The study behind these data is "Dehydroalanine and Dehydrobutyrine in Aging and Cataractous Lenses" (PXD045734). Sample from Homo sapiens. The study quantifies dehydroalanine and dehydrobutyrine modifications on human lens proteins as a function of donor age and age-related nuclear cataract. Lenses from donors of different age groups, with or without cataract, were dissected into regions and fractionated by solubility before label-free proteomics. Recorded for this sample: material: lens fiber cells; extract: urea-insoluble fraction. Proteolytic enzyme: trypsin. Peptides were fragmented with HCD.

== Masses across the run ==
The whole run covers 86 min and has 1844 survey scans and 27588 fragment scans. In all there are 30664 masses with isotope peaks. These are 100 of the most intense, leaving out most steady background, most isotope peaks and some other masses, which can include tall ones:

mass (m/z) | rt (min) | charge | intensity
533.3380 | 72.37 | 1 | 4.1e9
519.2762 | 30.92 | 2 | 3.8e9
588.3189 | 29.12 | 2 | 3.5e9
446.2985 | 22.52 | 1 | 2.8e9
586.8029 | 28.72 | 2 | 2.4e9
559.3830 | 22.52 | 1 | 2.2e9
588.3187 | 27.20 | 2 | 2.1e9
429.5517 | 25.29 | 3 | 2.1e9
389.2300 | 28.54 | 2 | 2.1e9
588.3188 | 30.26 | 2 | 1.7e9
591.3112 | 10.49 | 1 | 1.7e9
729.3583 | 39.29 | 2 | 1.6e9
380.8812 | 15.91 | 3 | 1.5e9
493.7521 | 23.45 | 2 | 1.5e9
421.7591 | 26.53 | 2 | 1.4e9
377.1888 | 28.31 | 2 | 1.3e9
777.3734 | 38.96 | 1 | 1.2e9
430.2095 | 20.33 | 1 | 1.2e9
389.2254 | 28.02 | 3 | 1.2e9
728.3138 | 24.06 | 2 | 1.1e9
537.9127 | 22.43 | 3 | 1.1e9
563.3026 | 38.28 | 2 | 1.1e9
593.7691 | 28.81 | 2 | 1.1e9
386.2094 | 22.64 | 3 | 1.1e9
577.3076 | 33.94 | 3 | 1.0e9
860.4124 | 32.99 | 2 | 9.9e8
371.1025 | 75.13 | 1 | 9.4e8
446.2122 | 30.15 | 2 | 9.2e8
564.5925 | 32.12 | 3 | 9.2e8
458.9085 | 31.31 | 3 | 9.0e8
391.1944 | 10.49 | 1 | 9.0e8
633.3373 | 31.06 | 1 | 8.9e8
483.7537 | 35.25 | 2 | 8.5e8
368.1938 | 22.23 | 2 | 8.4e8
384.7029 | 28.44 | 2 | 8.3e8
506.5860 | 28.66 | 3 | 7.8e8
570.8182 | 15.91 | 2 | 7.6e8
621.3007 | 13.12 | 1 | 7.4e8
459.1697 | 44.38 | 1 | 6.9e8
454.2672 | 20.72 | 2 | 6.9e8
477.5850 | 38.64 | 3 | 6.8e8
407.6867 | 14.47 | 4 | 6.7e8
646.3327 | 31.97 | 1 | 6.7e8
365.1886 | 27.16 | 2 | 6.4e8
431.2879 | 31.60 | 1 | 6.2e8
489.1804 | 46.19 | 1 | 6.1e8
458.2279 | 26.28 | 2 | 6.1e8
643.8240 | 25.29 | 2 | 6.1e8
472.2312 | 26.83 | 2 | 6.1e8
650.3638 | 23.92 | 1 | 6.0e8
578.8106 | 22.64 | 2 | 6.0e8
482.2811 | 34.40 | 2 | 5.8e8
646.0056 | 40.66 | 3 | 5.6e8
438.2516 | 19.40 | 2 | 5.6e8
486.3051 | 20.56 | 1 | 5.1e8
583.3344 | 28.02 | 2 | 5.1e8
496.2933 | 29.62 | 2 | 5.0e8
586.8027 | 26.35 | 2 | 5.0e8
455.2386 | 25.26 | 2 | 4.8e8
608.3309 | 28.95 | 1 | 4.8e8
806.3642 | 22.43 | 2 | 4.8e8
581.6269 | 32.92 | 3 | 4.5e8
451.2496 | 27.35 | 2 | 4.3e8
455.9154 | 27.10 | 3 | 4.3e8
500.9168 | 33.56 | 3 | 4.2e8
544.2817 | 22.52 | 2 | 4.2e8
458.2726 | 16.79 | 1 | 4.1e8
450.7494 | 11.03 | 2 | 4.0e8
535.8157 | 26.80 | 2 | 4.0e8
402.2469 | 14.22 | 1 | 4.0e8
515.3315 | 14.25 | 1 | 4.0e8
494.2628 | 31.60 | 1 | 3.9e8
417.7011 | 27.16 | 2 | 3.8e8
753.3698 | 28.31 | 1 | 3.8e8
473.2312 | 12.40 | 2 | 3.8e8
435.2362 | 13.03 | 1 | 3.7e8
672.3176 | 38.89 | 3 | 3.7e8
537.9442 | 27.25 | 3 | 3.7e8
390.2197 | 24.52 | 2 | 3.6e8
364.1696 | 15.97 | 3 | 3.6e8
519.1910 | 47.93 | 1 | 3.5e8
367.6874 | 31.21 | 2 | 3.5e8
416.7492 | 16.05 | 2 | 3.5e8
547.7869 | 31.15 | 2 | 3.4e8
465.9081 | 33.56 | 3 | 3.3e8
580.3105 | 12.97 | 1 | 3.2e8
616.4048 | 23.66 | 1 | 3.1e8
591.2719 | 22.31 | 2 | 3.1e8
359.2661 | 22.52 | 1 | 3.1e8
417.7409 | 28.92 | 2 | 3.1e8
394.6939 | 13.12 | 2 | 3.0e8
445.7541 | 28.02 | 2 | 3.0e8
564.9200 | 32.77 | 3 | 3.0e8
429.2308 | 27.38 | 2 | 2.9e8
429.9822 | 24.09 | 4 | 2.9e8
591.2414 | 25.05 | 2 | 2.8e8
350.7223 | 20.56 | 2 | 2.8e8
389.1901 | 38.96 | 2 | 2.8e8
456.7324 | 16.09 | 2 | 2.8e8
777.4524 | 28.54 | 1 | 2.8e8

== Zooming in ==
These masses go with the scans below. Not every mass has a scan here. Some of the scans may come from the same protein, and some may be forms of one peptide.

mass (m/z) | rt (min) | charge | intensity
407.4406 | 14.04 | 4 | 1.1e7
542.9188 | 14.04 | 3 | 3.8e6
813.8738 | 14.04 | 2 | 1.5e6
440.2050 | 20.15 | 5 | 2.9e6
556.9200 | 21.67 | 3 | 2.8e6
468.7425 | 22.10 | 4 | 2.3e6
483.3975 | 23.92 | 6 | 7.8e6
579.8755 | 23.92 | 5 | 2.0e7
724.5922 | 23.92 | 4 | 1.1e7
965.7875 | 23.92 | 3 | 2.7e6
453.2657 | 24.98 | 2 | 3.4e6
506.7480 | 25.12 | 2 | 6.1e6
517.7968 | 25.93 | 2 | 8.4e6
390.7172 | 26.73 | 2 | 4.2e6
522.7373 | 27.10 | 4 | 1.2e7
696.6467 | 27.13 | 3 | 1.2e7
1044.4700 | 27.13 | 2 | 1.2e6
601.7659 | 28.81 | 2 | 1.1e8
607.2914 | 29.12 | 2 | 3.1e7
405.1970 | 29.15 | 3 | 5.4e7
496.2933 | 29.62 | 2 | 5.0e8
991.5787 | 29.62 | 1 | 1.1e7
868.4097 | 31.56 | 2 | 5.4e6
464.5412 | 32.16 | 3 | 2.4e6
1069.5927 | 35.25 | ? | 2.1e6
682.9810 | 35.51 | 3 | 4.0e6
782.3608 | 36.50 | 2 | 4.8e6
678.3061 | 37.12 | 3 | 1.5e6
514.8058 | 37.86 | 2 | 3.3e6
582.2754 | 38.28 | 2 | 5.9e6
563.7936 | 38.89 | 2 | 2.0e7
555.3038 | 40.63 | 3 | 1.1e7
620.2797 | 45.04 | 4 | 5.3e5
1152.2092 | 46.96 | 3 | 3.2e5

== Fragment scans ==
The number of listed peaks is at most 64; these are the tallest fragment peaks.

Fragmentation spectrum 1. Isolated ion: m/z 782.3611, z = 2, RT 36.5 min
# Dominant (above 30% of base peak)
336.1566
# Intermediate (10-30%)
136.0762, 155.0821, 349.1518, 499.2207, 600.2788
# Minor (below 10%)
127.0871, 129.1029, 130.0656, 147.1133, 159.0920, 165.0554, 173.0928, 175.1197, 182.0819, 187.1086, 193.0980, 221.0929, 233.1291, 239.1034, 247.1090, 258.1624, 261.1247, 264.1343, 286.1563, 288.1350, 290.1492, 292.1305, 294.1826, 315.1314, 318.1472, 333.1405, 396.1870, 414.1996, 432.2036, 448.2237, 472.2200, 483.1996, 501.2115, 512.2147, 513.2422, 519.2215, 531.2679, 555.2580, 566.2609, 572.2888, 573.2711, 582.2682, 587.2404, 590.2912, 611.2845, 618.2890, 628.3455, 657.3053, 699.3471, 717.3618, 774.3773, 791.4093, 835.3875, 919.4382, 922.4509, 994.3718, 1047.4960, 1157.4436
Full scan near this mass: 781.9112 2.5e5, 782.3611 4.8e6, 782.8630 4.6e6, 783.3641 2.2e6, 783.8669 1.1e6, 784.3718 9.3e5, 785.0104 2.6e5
Explained peaks:
ion	m/z
int PG-CO	127.0871
Imm-Y	136.0762
int PG	155.0821
Imm-W	159.0920
y_1	182.0819
b_2	187.1086
y_2-H2O	221.0929
int YP-CO	233.1291
y_2	239.1034
int WV-CO	258.1624
int YP	261.1247
int YQ-CO	264.1343
int WV	286.1563
int TW	288.1350
int YQ	292.1305
y_3-H2O	318.1472
int SSGT	333.1405
y_3	336.1566
int GYQ	349.1518
b_5-H2O	414.1996
int VGYQ	448.2237
y_4	499.2207
int GYQY	512.2147
a_6	590.2912
b_6-H2O	600.2788
b_6	618.2890
b_7-H2O	699.3471
b_7	717.3618
b_8	774.3773
b_9-H2O	919.4382
b_10-H2O	1047.4960
ID: VSSGTWVGYQYPGY
Probability: 99%
Protein: Beta-crystallin B1 (CRYBB1, P53674)

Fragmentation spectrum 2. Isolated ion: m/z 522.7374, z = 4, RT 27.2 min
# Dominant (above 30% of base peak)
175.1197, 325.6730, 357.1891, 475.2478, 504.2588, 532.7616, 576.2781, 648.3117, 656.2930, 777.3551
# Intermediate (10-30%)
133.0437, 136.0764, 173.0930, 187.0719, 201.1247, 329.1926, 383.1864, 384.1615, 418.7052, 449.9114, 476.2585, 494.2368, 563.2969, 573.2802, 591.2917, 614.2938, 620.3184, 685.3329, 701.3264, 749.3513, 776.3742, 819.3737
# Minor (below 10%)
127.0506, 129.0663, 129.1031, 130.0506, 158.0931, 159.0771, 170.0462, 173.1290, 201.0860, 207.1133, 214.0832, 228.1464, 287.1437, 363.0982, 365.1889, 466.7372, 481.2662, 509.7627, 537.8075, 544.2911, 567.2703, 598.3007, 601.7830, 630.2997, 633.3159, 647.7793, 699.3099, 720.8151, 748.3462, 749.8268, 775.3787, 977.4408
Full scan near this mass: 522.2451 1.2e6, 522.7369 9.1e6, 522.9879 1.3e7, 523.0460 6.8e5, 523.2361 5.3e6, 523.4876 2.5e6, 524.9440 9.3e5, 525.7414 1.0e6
Explained peaks:
ion	m/z
Imm-C(cam)	133.0437
y_1-NH3	158.0931
int GE-CO	159.0771
int AE-CO	173.0930
y_1	175.1197
int GE	187.0719
int AE	201.0860
b_2	228.1464
b_5-H2O++	287.1437
y_5++	325.6730
a_3	329.1926
b_3	357.1891
int C[Carbamidomethyl]SN[Deamidated]	363.0982
y_6++	383.1864
y_7++	418.7052
y_8-NH3++	466.7372
y_8++	475.2478
y_4	494.2368
b_4	504.2588
y_9++	532.7616
a_5	563.2969
y_10-H2O++	567.2703
b_5-H2O	573.2802
y_10++	576.2781
b_5	591.2917
a_6	620.3184
b_6-H2O	630.2997
y_5-NH3	633.3159
y_11-NH3++	647.7793
b_6	648.3117
y_11++	656.2930
y_12++	720.8151
y_6-NH3	748.3462
b_7	777.3551
y_7-NH3	819.3737
ID: RAEFSGEC[Carbamidomethyl]SN[Deamidated]LADRGFDR
Probability: 99%
Protein: Beta-crystallin B1 (CRYBB1, P53674)

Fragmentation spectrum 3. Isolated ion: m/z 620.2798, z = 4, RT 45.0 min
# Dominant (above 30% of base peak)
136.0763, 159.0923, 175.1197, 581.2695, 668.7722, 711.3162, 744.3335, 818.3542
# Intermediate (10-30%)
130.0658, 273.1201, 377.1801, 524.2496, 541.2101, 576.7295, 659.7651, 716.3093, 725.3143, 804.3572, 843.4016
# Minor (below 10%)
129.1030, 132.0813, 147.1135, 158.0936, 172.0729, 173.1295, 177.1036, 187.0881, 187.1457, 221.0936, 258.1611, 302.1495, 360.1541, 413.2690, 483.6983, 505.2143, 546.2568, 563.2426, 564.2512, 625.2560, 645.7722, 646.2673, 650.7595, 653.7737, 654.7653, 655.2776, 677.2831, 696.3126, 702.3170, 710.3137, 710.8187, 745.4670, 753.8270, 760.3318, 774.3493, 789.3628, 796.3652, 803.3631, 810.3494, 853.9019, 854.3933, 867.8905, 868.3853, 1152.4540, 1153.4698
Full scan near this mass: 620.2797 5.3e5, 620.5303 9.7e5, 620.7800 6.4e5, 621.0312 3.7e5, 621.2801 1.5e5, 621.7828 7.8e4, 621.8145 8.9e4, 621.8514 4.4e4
Explained peaks:
ion	m/z
Imm-Y	136.0763
y_1-NH3	158.0936
Imm-W	159.0923
b_2	172.0729
y_1	175.1197
int YG	221.0936
b_3	273.1201
y_3-NH3	360.1541
y_3	377.1801
y_4	524.2496
y_5	581.2695
y_6	744.3335
y_7	843.4016
b_11	1152.4540
ID: GNTIEIQGDDAPSLWVYGFSDR, carrying a calcium ion in place of two protons (+37.947 Da) at an undetermined site
Probability: 40%
Next best: something else (60%)
Protein: Beta-crystallin B1 (CRYBB1, P53674), if the peptide is right

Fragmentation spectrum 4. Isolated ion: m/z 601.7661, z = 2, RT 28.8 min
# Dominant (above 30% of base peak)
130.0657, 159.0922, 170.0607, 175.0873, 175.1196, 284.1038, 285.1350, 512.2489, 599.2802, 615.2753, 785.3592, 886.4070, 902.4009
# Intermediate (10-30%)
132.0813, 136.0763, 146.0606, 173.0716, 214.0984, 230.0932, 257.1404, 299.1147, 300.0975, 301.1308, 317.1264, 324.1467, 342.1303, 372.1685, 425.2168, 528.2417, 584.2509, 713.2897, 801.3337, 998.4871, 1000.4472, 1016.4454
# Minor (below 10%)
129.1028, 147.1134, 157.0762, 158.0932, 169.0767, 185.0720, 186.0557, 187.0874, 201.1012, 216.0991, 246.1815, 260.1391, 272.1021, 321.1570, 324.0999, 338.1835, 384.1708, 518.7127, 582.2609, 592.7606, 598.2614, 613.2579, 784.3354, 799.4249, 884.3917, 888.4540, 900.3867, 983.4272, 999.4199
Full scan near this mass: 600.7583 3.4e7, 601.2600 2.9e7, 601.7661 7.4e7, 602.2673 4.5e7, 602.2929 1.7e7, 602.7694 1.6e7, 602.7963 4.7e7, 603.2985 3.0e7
Explained peaks:
ion	m/z
Imm-Y	136.0763
y_1-NH3	158.0932
Imm-W	159.0922
y_1	175.1196
b_2-NH3	284.1038
b_2	301.1308
y_2-NH3	321.1570
y_2	338.1835
b_3-H2O	384.1708
y_3	425.2168
y_4	512.2489
prec-H2O++	592.7606
y_5	599.2802
y_6-NH3	784.3354
y_7-H2O	884.3917
y_7	902.4009
y_8-NH3	999.4199
y_8	1016.4454
ID: WNTW[Oxidation]SSSYR
Probability: 60%
Next best: W[Oxidation]NTWSSSYR (5%); something else (35%)
Protein: Beta-crystallin B1 (CRYBB1, P53674), if the peptide is right

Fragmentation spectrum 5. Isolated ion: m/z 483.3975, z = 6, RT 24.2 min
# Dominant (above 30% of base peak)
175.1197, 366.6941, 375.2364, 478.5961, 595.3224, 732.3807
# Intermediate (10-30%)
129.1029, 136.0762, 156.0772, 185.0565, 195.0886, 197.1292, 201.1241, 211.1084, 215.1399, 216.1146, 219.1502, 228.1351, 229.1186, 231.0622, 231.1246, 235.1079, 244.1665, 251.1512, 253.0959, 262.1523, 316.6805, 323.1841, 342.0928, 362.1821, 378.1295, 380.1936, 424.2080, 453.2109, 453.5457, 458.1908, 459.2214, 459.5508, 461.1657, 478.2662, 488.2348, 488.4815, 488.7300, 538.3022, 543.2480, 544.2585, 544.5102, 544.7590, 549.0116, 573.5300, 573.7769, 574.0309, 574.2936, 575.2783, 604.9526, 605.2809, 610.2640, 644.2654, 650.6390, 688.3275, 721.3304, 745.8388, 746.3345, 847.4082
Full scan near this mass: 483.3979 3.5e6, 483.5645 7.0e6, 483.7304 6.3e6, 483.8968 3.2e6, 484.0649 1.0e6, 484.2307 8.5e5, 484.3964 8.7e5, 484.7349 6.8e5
Explained peaks:
ion	m/z
Imm-Y	136.0762
y_1	175.1197
b_2-NH3	211.1084
b_2	228.1351
y_2	262.1523
int HGK	323.1841
int EIH-H2O	362.1821
y_6++	366.6941
y_3	375.2364
int DDF	378.1295
int EIH	380.1936
y_7++	424.2080
b_4	458.1908
y_11+++	459.2214
y_4	538.3022
y_13+++	543.2480
y_5	595.3224
y_15+++	604.9526
y_16+++	650.6390
y_11++	688.3275
y_6	732.3807
y_12++	745.8388
y_12++ iso1	746.3345
y_7	847.4082
ID: VQDDFVEIHGKHN[Deamidated]ERQDDHGYISR
Probability: 85%
Next best: VQDDFVEIHGKHNERQ[Deamidated]DDHGYISR (15%)
Protein: Alpha-crystallin A chain (CRYAA, P02489)

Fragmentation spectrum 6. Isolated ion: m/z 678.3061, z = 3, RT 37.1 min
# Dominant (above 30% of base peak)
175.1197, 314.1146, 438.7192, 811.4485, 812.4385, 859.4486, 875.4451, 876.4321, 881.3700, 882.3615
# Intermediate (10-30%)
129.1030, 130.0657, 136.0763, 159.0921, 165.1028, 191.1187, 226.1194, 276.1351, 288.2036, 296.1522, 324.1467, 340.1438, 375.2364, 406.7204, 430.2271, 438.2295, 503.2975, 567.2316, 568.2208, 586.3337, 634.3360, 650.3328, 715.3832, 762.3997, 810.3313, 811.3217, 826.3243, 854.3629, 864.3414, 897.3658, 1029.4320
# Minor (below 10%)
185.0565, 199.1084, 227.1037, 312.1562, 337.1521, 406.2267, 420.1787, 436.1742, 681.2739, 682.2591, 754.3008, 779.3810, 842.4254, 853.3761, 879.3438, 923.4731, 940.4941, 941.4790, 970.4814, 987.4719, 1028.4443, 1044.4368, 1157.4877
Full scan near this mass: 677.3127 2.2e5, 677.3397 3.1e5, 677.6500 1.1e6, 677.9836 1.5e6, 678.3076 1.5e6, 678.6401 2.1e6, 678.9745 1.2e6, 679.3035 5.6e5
Explained peaks:
ion	m/z
Imm-W	159.0921
y_1	175.1197
int GAF	276.1351
y_2	288.2036
a_2	296.1522
b_2	324.1467
y_3	375.2364
y_7-CH4SO++	406.7204
y_7++	438.7192
y_4	503.2975
b_4	568.2208
y_5-CH4SO	586.3337
y_5	650.3328
y_6-CH4SO	715.3832
b_5	754.3008
y_6	779.3810
b_6	811.3217
a_7	854.3629
b_7-H2O	864.3414
y_7	876.4321
b_7	882.3615
y_8-CH4SO	940.4941
y_8-NH3	987.4719
b_8	1029.4320
b_9	1157.4877
ID: HWN[Deamidated]EWGAFQPQ[Deamidated]M[Oxidation]QSLR
Probability: 90%
Protein: Beta-crystallin B1 (CRYBB1, P53674)

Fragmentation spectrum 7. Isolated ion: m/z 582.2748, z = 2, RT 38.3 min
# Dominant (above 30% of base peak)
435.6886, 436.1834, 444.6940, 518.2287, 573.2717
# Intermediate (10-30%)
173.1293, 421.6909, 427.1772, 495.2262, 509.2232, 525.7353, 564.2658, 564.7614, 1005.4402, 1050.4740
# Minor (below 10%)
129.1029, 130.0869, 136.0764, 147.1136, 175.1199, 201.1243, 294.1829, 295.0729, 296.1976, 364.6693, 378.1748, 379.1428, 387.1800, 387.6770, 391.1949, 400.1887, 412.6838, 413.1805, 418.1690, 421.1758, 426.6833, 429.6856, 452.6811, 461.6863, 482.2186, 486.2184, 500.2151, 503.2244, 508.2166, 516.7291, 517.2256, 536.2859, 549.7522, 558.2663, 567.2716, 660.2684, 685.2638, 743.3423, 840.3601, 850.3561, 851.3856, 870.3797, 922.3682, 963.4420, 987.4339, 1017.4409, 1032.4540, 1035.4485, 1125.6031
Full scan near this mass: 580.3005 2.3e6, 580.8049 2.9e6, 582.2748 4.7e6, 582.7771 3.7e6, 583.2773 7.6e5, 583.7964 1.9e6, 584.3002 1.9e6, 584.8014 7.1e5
Explained peaks:
ion	m/z
y_1-H2O	129.1029
y_1-NH3	130.0869
y_1	147.1136
a_2	173.1293
b_2	201.1243
y_2	294.1829
b_3-H2O	296.1976
y_8++	482.2186
y_9-H2O++	516.7291
y_9-NH3++	517.2256
y_9++	525.7353
y_5	536.2859
prec-H2O++	573.2717
y_6-H2O	685.2638
b_8	870.3797
b_9	1017.4409
y_9-H2O	1032.4540
ID: ISLFEGANFK with a calcium ion in place of two protons (+37.947 Da) (unlocalised)
Probability: 75%
Next best: something else (25%)
Protein: Beta-crystallin B1 (CRYBB1, P53674), if the peptide is right

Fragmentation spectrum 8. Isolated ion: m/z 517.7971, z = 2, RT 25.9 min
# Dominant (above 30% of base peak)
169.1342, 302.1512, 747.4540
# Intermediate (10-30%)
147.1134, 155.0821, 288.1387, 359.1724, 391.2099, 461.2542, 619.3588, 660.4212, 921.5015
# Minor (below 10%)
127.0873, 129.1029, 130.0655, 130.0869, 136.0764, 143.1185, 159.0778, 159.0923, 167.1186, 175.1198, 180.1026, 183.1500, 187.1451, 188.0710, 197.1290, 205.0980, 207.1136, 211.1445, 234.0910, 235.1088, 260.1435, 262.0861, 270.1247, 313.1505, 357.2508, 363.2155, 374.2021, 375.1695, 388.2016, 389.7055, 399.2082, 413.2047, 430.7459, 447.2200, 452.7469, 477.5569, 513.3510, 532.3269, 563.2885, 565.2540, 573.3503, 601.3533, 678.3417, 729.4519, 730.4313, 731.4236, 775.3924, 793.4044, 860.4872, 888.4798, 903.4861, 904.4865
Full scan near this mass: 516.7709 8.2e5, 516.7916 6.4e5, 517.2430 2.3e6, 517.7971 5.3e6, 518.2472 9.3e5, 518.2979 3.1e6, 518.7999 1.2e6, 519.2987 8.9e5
Explained peaks: no assignments
ID: no reliable match

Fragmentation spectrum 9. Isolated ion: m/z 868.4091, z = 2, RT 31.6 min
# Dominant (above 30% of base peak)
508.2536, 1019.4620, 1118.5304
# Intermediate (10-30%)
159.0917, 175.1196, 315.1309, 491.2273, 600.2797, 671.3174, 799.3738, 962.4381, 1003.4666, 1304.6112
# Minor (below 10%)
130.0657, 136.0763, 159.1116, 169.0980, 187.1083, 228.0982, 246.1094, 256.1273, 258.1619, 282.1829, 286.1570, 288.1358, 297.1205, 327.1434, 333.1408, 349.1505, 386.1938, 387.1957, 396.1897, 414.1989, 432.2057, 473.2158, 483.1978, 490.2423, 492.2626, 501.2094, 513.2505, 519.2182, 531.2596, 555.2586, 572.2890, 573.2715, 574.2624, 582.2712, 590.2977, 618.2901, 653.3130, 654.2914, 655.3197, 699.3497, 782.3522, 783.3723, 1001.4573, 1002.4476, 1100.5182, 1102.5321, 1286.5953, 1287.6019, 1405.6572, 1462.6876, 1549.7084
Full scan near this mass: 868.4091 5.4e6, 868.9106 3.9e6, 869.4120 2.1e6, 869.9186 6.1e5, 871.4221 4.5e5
Relative to scan 1, this peptide measures about 172.10 Da heavier. Recurring here: scan 1's b_2 and b_6. Shifted by that mass: scan 1's y_3 to 508.2536 (y_4 here), y_4 to 671.3174 (y_5 here).
Explained peaks:
ion	m/z
Imm-Y	136.0763
Imm-W	159.0917
a_2	159.1116
b_2-H2O	169.0980
y_1	175.1196
b_2	187.1083
int SGT-H2O	228.0982
int SGT	246.1094
b_3-H2O	256.1273
int WV-CO	258.1619
int WV	286.1570
int TW	288.1358
int SSGT	333.1408
int GYQ	349.1505
b_5-H2O	414.1989
b_5	432.2057
y_4-H2O	490.2423
y_4-NH3	491.2273
y_4	508.2536
a_6	590.2977
b_6-H2O	600.2797
b_6	618.2901
y_5-NH3	654.2914
y_5	671.3174
b_7-H2O	699.3497
y_6-NH3	782.3522
y_6	799.3738
y_7	962.4381
y_8	1019.4620
y_9	1118.5304
y_10	1304.6112
y_11	1405.6572
y_12	1462.6876
y_13	1549.7084
ID: VSSGTWVGYQYP[Oxidation]GYR
Probability: 70%
Next best: something else (30%)
Protein: Beta-crystallin B1 (CRYBB1, P53674), if the peptide is right

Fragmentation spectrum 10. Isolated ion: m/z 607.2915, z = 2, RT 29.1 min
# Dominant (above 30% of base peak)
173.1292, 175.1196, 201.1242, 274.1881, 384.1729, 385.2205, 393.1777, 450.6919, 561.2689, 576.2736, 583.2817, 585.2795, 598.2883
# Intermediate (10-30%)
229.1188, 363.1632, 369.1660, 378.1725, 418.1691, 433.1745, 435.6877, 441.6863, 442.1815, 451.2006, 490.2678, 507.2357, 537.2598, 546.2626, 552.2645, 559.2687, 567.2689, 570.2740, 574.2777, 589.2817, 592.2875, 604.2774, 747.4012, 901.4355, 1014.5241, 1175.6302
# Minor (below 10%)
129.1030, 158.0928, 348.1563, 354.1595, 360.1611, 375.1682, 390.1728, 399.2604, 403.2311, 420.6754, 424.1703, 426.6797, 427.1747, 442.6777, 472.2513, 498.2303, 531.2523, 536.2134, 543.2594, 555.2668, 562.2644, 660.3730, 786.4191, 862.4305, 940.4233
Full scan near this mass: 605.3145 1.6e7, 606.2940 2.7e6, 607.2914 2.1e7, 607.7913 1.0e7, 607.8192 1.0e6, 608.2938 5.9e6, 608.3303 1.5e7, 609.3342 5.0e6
Explained peaks:
ion	m/z
y_1-NH3	158.0928
a_2	173.1292
y_1	175.1196
b_2	201.1242
y_2	274.1881
y_3-H2O	385.2205
y_3	403.2311
y_8-H2O++	441.6863
y_8-NH3++	442.1815
y_8++	450.6919
y_4-H2O	472.2513
y_4	490.2678
y_9-H2O++	498.2303
y_9++	507.2357
prec-H2O++	598.2883
y_6	660.3730
y_7	747.4012
ID: TVLDSGISEVR with a calcium ion in place of two protons (+37.947 Da); the site is not settled
Probability: 90%
Protein: Alpha-crystallin A chain (CRYAA, P02489)

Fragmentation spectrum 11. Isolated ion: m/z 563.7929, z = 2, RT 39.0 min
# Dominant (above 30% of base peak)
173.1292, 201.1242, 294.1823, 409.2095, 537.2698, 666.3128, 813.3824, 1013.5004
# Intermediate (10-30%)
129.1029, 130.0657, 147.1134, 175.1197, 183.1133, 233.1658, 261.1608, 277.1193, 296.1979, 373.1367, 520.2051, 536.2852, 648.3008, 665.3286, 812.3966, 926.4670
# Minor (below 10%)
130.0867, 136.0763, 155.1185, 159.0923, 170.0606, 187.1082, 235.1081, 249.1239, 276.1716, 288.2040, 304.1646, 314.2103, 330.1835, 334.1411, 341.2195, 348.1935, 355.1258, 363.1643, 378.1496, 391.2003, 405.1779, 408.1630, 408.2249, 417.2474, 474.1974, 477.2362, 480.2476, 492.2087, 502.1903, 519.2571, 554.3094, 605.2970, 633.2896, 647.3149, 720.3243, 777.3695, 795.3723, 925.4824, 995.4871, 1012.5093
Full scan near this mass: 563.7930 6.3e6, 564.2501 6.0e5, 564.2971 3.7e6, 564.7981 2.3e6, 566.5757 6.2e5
Explained peaks:
ion	m/z
y_1-H2O	129.1029
y_1-NH3	130.0867
y_1	147.1134
a_2	173.1292
b_2-H2O	183.1133
b_2	201.1242
int LF-CO	233.1658
int FE-CO	249.1239
int LF	261.1608
y_2-H2O	276.1716
int FE	277.1193
y_2	294.1823
b_3-H2O	296.1979
b_3	314.2103
int SLF-H2O	330.1835
int FEG	334.1411
int SLF	348.1935
int EGAN[Deamidated]	373.1367
y_3-H2O	391.2003
int FEGA	405.1779
y_3	409.2095
int SLFE	477.2362
y_4	480.2476
y_5	537.2698
y_6-H2O	648.3008
y_6	666.3128
y_7-H2O	795.3723
y_7	813.3824
y_8	926.4670
y_9-H2O	995.4871
y_9	1013.5004
ID: ISLFEGAN[Deamidated]FK
Probability: 95%
Protein: Beta-crystallin B1 (CRYBB1, P53674)

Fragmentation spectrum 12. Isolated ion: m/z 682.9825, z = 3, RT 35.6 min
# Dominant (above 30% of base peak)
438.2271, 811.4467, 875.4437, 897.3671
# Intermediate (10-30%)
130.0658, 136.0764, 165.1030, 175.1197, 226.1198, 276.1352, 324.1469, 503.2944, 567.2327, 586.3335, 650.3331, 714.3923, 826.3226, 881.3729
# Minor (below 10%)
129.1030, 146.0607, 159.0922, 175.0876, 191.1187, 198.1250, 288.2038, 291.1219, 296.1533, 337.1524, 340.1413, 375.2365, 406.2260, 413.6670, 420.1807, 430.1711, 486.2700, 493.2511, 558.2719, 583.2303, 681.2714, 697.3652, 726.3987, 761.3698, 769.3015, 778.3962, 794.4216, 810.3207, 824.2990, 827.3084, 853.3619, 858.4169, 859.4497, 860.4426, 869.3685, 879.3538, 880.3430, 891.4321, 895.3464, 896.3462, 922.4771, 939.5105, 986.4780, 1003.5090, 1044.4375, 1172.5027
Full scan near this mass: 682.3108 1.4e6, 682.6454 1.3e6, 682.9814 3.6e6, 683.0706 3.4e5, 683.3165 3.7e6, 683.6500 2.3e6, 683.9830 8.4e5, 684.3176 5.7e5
Against scan 6, this peptide measures about 14.03 Da heavier. Recurring here: that scan's b_2, y_1, y_2, y_3, y_4 and y_5.
Explained peaks:
ion	m/z
Imm-W	159.0922
y_1	175.1197
int QP-CO	198.1250
int QP	226.1198
int FQ	276.1352
y_2	288.2038
a_2	296.1533
b_2	324.1469
y_3	375.2365
y_7-CH4SO++	406.2260
b_6++	413.6670
b_3-H2O	420.1807
int WNE	430.1711
y_7++	438.2271
y_4-NH3	486.2700
y_8-H2O++	493.2511
y_4	503.2944
b_4	567.2327
y_5-CH4SO	586.3335
y_5	650.3331
y_6-CH4SO	714.3923
y_6-NH3	761.3698
b_5	769.3015
y_6	778.3962
y_7-CH4SO	811.4467
b_6	826.3226
y_7-NH3	858.4169
a_7	869.3685
y_7	875.4437
b_7-H2O	879.3538
b_7-NH3	880.3430
b_7	897.3671
y_8-CH4SO	939.5105
y_8-NH3	986.4780
y_8	1003.5090
b_8	1044.4375
b_9	1172.5027
ID: HWNEW[Oxidation]GAFQPQM[Oxidation]QSLR
Probability: 70%
Next best: something else (30%)
Protein: Beta-crystallin B1 (CRYBB1, P53674), if the peptide is right

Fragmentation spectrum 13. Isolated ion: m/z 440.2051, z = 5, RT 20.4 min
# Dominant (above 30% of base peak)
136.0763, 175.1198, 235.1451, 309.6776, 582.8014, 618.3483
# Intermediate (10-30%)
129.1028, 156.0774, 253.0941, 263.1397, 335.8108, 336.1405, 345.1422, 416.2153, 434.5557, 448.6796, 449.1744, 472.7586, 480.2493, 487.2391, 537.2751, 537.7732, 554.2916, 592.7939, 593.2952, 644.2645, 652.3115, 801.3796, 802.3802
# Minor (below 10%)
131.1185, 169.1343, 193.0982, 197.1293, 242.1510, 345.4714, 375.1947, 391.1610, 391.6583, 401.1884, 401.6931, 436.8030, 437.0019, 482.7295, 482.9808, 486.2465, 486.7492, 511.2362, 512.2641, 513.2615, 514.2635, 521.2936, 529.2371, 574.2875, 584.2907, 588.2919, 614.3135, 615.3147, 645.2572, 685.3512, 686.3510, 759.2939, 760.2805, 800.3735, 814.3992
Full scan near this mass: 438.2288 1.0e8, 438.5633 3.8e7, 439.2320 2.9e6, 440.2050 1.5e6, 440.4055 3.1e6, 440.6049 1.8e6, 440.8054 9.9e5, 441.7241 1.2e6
Explained peaks:
ion	m/z
Imm-Y	136.0763
y_1	175.1198
b_2	253.0941
b_8+++	345.1422
y_6++	416.2153
y_10+++	434.5557
prec-NH3^5	436.8030
prec-NH3^5 iso1	437.0019
b_7++	448.6796
y_7++	472.7586
y_12+++	511.2362
int N[Deamidated]ERQ	529.2371
y_8++	554.2916
y_9-NH3++	574.2875
y_9++	582.8014
y_4	588.2919
y_6-NH3	814.3992
ID: HN[Deamidated]ERQDDHGYISREFHR
Probability: 95%
Protein: Alpha-crystallin A chain (CRYAA, P02489)

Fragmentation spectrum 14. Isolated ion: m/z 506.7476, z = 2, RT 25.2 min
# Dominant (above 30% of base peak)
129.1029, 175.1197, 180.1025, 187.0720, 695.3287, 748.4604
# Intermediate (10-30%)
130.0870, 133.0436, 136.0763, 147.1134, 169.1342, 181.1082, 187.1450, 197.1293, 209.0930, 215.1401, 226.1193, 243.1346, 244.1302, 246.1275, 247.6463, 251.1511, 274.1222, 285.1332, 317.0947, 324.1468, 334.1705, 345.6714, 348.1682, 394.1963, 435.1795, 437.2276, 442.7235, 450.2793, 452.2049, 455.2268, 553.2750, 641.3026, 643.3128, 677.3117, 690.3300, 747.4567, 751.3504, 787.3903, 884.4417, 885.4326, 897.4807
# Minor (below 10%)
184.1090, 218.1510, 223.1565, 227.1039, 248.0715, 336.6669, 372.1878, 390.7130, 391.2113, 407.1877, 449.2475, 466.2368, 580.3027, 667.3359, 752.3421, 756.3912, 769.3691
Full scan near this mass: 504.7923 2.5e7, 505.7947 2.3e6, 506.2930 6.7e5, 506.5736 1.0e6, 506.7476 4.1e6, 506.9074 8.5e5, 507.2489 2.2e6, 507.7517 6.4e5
Explained peaks:
ion	m/z
y_2-H2O	187.0720
b_2-H2O	226.1193
b_2-NH3	227.1039
b_2	244.1302
b_5++	348.1682
b_3	372.1878
y_4	455.2268
y_5	641.3026
a_5	667.3359
b_5-H2O	677.3117
b_5	695.3287
y_6-H2O	751.3504
y_6-NH3	752.3421
y_6	769.3691
ID: DKQWHLEG
Probability: 95%
Protein: Beta-crystallin B1 (CRYBB1, P53674)

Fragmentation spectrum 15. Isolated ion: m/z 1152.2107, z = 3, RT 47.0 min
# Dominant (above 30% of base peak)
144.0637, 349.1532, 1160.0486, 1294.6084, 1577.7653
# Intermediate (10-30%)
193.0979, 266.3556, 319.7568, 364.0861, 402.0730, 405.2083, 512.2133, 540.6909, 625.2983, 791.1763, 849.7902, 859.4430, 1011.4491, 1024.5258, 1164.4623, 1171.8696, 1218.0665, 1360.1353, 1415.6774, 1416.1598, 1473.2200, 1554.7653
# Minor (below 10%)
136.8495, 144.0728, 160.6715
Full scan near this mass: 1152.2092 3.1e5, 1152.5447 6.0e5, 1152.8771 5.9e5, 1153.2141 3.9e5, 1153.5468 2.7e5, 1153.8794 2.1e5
Explained peaks:
ion	m/z
a_2	193.0979
b_3	349.1532
b_4	512.2133
b_5	625.2983
y_7	859.4430
y_18++	1160.0486
y_21++	1294.6084
y_23++	1415.6774
y_13	1577.7653
ID: GYQYLLEPGDFRHWN[Deamidated]EWGAFQPQMQSLR
Probability: 30%
Next best: GYQYLLEPGDFRHWNEWGAFQ[Deamidated]PQMQSLR (10%); something else (60%)
Protein: Beta-crystallin B1 (CRYBB1, P53674), if the peptide is right

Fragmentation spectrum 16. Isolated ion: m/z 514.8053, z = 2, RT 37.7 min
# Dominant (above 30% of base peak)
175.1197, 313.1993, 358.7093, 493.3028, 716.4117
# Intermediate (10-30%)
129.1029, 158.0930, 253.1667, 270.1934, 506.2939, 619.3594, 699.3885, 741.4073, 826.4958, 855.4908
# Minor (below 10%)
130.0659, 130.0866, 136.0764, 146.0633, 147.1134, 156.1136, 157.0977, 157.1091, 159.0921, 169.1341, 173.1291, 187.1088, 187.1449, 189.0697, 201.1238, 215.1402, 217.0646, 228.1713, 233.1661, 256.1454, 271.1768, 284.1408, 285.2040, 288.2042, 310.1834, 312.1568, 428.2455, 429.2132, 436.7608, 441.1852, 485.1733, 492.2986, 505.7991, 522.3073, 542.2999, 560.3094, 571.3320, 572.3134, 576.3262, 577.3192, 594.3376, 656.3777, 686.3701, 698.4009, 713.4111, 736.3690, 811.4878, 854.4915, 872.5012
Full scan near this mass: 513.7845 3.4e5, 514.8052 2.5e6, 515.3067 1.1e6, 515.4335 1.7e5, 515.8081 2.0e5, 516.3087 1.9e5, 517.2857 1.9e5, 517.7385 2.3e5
Explained peaks: no assignments
ID: no peptide assigned

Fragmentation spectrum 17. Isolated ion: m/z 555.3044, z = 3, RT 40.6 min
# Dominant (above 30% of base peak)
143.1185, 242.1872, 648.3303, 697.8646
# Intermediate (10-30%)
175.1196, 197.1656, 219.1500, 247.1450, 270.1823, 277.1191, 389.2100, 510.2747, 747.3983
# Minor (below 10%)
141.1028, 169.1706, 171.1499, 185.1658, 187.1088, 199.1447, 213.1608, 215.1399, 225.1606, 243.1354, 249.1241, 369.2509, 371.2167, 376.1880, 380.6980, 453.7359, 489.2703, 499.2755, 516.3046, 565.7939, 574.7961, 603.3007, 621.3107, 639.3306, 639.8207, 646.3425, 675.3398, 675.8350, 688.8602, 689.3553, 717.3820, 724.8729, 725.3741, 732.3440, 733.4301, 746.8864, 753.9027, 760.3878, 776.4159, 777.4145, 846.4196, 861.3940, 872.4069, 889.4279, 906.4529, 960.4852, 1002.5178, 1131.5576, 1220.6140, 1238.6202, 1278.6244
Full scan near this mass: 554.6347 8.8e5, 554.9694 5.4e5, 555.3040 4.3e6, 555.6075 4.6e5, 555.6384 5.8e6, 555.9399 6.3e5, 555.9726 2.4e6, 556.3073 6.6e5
Explained peaks:
ion	m/z
a_1	143.1185
int VV-CO	171.1499
y_1	175.1196
int VV	199.1447
int EL-CO	215.1399
int VF-CO	219.1500
a_2	242.1872
int EL	243.1354
int VF	247.1450
int FE-CO	249.1241
b_2	270.1823
int FE	277.1191
b_3	369.2509
y_3-NH3	371.2167
int VFE	376.1880
y_6-NH3++	380.6980
y_6++	389.2100
y_7++	453.7359
int VFEL	489.2703
y_4-NH3	499.2755
y_8++	510.2747
y_4	516.3046
y_9-H2O++	565.7939
y_9++	574.7961
y_10-H2O++	639.3306
y_10-NH3++	639.8207
y_5-NH3	646.3425
y_10++	648.3303
y_11-H2O++	688.8602
y_11-NH3++	689.3553
y_11++	697.8646
y_12++	747.3983
y_6-NH3	760.3878
y_6	777.4145
y_7-NH3	889.4279
y_7	906.4529
y_8-NH3	1002.5178
y_10-NH3	1278.6244
ID: [Carbamidomethyl]-LVVFELENFQGRR
Probability: 85%
Next best: something else (15%)
Protein: Beta-crystallin B1 (CRYBB1, P53674)

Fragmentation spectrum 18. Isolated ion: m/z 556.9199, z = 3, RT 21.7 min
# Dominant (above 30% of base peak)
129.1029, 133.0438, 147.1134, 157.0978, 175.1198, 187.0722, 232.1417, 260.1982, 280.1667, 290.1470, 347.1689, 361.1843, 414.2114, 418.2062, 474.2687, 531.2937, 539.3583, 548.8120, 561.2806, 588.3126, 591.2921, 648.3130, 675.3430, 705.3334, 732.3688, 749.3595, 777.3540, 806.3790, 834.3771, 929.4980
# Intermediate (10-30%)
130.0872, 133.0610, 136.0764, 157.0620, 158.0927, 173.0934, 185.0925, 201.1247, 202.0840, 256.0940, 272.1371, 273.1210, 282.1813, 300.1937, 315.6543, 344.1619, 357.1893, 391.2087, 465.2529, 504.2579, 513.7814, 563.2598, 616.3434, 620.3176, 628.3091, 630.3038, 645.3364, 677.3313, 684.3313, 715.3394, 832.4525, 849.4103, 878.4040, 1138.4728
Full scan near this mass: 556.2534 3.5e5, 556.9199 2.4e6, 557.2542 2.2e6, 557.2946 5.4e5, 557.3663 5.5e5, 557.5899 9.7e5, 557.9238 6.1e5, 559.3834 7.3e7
Explained peaks:
ion	m/z
Imm-C(cam)	133.0438
y_1-NH3	158.0927
y_1	175.1198
y_2-H2O	272.1371
y_2-NH3	273.1210
y_2	290.1470
b_5-H2O++	315.6543
y_3-NH3	344.1619
y_3	361.1843
b_3	414.2114
y_4	474.2687
b_4	561.2806
y_5	588.3126
a_5	620.3176
b_5-H2O	630.3038
b_5	648.3130
y_6	675.3430
b_6	705.3334
a_7	806.3790
b_7	834.3771
ID: [Carbamidomethyl]-RAEFSGEC[Carbamidomethyl]SNLADR
Probability: 70%
Next best: something else (30%)
Protein: Beta-crystallin B1 (CRYBB1, P53674), if the peptide is right

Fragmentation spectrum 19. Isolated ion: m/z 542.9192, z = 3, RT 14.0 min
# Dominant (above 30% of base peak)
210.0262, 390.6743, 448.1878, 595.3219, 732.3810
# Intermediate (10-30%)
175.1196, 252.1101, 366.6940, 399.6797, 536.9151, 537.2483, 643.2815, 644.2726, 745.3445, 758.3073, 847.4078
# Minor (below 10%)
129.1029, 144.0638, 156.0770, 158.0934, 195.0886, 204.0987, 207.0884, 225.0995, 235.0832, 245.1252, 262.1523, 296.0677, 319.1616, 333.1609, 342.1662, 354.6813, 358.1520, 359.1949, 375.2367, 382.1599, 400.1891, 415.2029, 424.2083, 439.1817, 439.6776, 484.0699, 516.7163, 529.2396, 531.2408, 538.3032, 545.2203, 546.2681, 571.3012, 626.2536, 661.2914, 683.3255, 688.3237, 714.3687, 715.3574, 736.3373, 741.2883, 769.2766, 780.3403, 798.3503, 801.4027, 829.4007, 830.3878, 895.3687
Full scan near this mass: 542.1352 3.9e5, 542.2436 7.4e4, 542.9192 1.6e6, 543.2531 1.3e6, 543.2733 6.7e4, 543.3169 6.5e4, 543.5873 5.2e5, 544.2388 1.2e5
Relative to scan 5, this peptide measures about 1268.61 Da lighter. Recurring here: scan 5's y_3, y_4, y_5, y_6, y_6++, y_7, y_7++ and y_11++.
Explained peaks:
ion	m/z
y_1-NH3	158.0934
y_1	175.1196
int HG	195.0886
b_2-NH3	235.0832
y_2-NH3	245.1252
b_2	252.1101
y_2	262.1523
b_5++	333.1609
int HGY	358.1520
y_6++	366.6940
y_3	375.2367
b_6-NH3++	382.1599
b_6++	390.6743
y_7-H2O++	415.2029
y_7++	424.2083
b_7-H2O++	439.1817
b_7-NH3++	439.6776
b_7++	448.1878
b_8++	516.7163
int ERQD	529.2396
prec-H2O+++	536.9151
prec-H2O+++ iso1	537.2483
y_4	538.3032
y_5	595.3219
y_11++	688.3237
y_6-H2O	714.3687
y_6-NH3	715.3574
y_6	732.3810
y_12-H2O++	736.3373
y_12++	745.3445
b_6	780.3403
y_7-H2O	829.4007
y_7-NH3	830.3878
y_7	847.4078
b_7	895.3687
ID: HNERQDDHGYISR
Probability: 99%
Protein: Alpha-crystallin A chain (CRYAA, P02489)

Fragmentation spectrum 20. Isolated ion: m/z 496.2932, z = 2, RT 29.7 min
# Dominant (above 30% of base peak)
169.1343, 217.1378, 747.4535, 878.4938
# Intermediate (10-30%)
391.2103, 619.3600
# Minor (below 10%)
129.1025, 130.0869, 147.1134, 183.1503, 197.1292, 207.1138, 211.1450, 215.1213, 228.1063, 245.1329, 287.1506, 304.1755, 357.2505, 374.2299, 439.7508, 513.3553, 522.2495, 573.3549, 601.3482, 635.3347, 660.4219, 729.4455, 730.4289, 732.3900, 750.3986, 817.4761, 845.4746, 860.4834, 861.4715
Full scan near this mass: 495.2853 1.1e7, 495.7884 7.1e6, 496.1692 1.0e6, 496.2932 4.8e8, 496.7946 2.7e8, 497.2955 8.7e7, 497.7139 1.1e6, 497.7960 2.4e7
Explained peaks:
ion	m/z
y_1-H2O	129.1025
y_1-NH3	130.0869
y_1	147.1134
int PI-CO	183.1503
int PI	211.1450
a_2	217.1378
b_2	245.1329
int FR	304.1755
y_3	357.2505
y_6++	374.2299
int SFR	391.2103
y_7++	439.7508
y_4	513.3553
int MSFR	522.2495
b_5	635.3347
y_5	660.4219
y_6-H2O	729.4455
y_6-NH3	730.4289
b_6	732.3900
y_6	747.4535
a_7	817.4761
b_7	845.4746
y_7-H2O	860.4834
y_7-NH3	861.4715
y_7	878.4938
ID: LMSFRPIK
Probability: 99%
Protein: Beta-crystallin B1 (CRYBB1, P53674)

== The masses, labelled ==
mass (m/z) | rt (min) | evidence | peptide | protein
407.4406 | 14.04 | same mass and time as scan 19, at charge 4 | HNERQDDHGYISR | CRYAA
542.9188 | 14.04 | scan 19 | HNERQDDHGYISR | CRYAA
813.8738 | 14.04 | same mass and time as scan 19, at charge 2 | HNERQDDHGYISR | CRYAA
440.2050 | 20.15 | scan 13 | HN[Deamidated]ERQDDHGYISREFHR | CRYAA
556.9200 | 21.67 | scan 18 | [Carbamidomethyl]-RAEFSGEC[Carbamidomethyl]SNLADR (uncertain) | CRYBB1, if the peptide is right
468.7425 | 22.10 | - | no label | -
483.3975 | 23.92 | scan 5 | VQDDFVEIHGKHN[Deamidated]ERQDDHGYISR (site uncertain) | CRYAA
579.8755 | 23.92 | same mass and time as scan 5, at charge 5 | VQDDFVEIHGKHN[Deamidated]ERQDDHGYISR (site uncertain) | CRYAA
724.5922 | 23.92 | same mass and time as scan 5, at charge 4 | VQDDFVEIHGKHN[Deamidated]ERQDDHGYISR (site uncertain) | CRYAA
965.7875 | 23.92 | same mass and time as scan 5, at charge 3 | VQDDFVEIHGKHN[Deamidated]ERQDDHGYISR (site uncertain) | CRYAA
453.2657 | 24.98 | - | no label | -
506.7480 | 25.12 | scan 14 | DKQWHLEG | CRYBB1
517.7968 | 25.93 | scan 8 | no label | -
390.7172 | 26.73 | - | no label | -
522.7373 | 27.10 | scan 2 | RAEFSGEC[Carbamidomethyl]SN[Deamidated]LADRGFDR | CRYBB1
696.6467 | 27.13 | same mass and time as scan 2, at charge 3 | RAEFSGEC[Carbamidomethyl]SN[Deamidated]LADRGFDR | CRYBB1
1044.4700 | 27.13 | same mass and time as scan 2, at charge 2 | RAEFSGEC[Carbamidomethyl]SN[Deamidated]LADRGFDR | CRYBB1
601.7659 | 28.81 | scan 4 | WNTW[Oxidation]SSSYR (uncertain) | CRYBB1, if the peptide is right
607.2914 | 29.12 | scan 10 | TVLDSGISEVR + a calcium ion in place of two protons (+37.947 Da) (site open) | CRYAA
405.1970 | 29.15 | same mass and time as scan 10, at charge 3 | TVLDSGISEVR plus a calcium ion in place of two protons (+37.947 Da), site not determined | CRYAA
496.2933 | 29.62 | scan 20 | LMSFRPIK | CRYBB1
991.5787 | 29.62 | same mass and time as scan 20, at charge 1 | LMSFRPIK | CRYBB1
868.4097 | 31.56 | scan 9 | VSSGTWVGYQYP[Oxidation]GYR (uncertain) | CRYBB1, if the peptide is right
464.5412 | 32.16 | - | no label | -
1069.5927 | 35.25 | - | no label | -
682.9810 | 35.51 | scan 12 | HWNEW[Oxidation]GAFQPQM[Oxidation]QSLR (uncertain) | CRYBB1, if the peptide is right
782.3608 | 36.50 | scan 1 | VSSGTWVGYQYPGY | CRYBB1
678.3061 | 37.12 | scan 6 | HWN[Deamidated]EWGAFQPQ[Deamidated]M[Oxidation]QSLR | CRYBB1
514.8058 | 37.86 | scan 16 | no label | -
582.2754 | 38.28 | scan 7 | ISLFEGANFK + a calcium ion in place of two protons (+37.947 Da) (site open) (uncertain) | CRYBB1, if the peptide is right
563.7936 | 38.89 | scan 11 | ISLFEGAN[Deamidated]FK | CRYBB1
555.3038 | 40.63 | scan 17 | [Carbamidomethyl]-LVVFELENFQGRR | CRYBB1
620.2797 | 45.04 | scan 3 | GNTIEIQGDDAPSLWVYGFSDR, carrying a calcium ion in place of two protons (+37.947 Da) at an undetermined site (only a guess) | CRYBB1, if the peptide is right
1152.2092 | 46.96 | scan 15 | GYQYLLEPGDFRHWN[Deamidated]EWGAFQPQMQSLR (only a guess) | CRYBB1, if the peptide is right

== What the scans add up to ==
- Scans 1, 2, 6, 11, 14, 17 and 20: 7 peptides of Beta-crystallin B1 (CRYBB1, P53674). These scans cover residues 61-90, 136-143, 151-160, 188-201, 215-230 and 234-241 of its 252 residues. Scans 3, 4, 7, 9, 12, 15 and 18 may belong here too.
- Scans 5, 10, 13 and 19: 4 peptides of Alpha-crystallin A chain (CRYAA, P02489). These scans cover residues 55-65 and 89-116 of its 173 residues.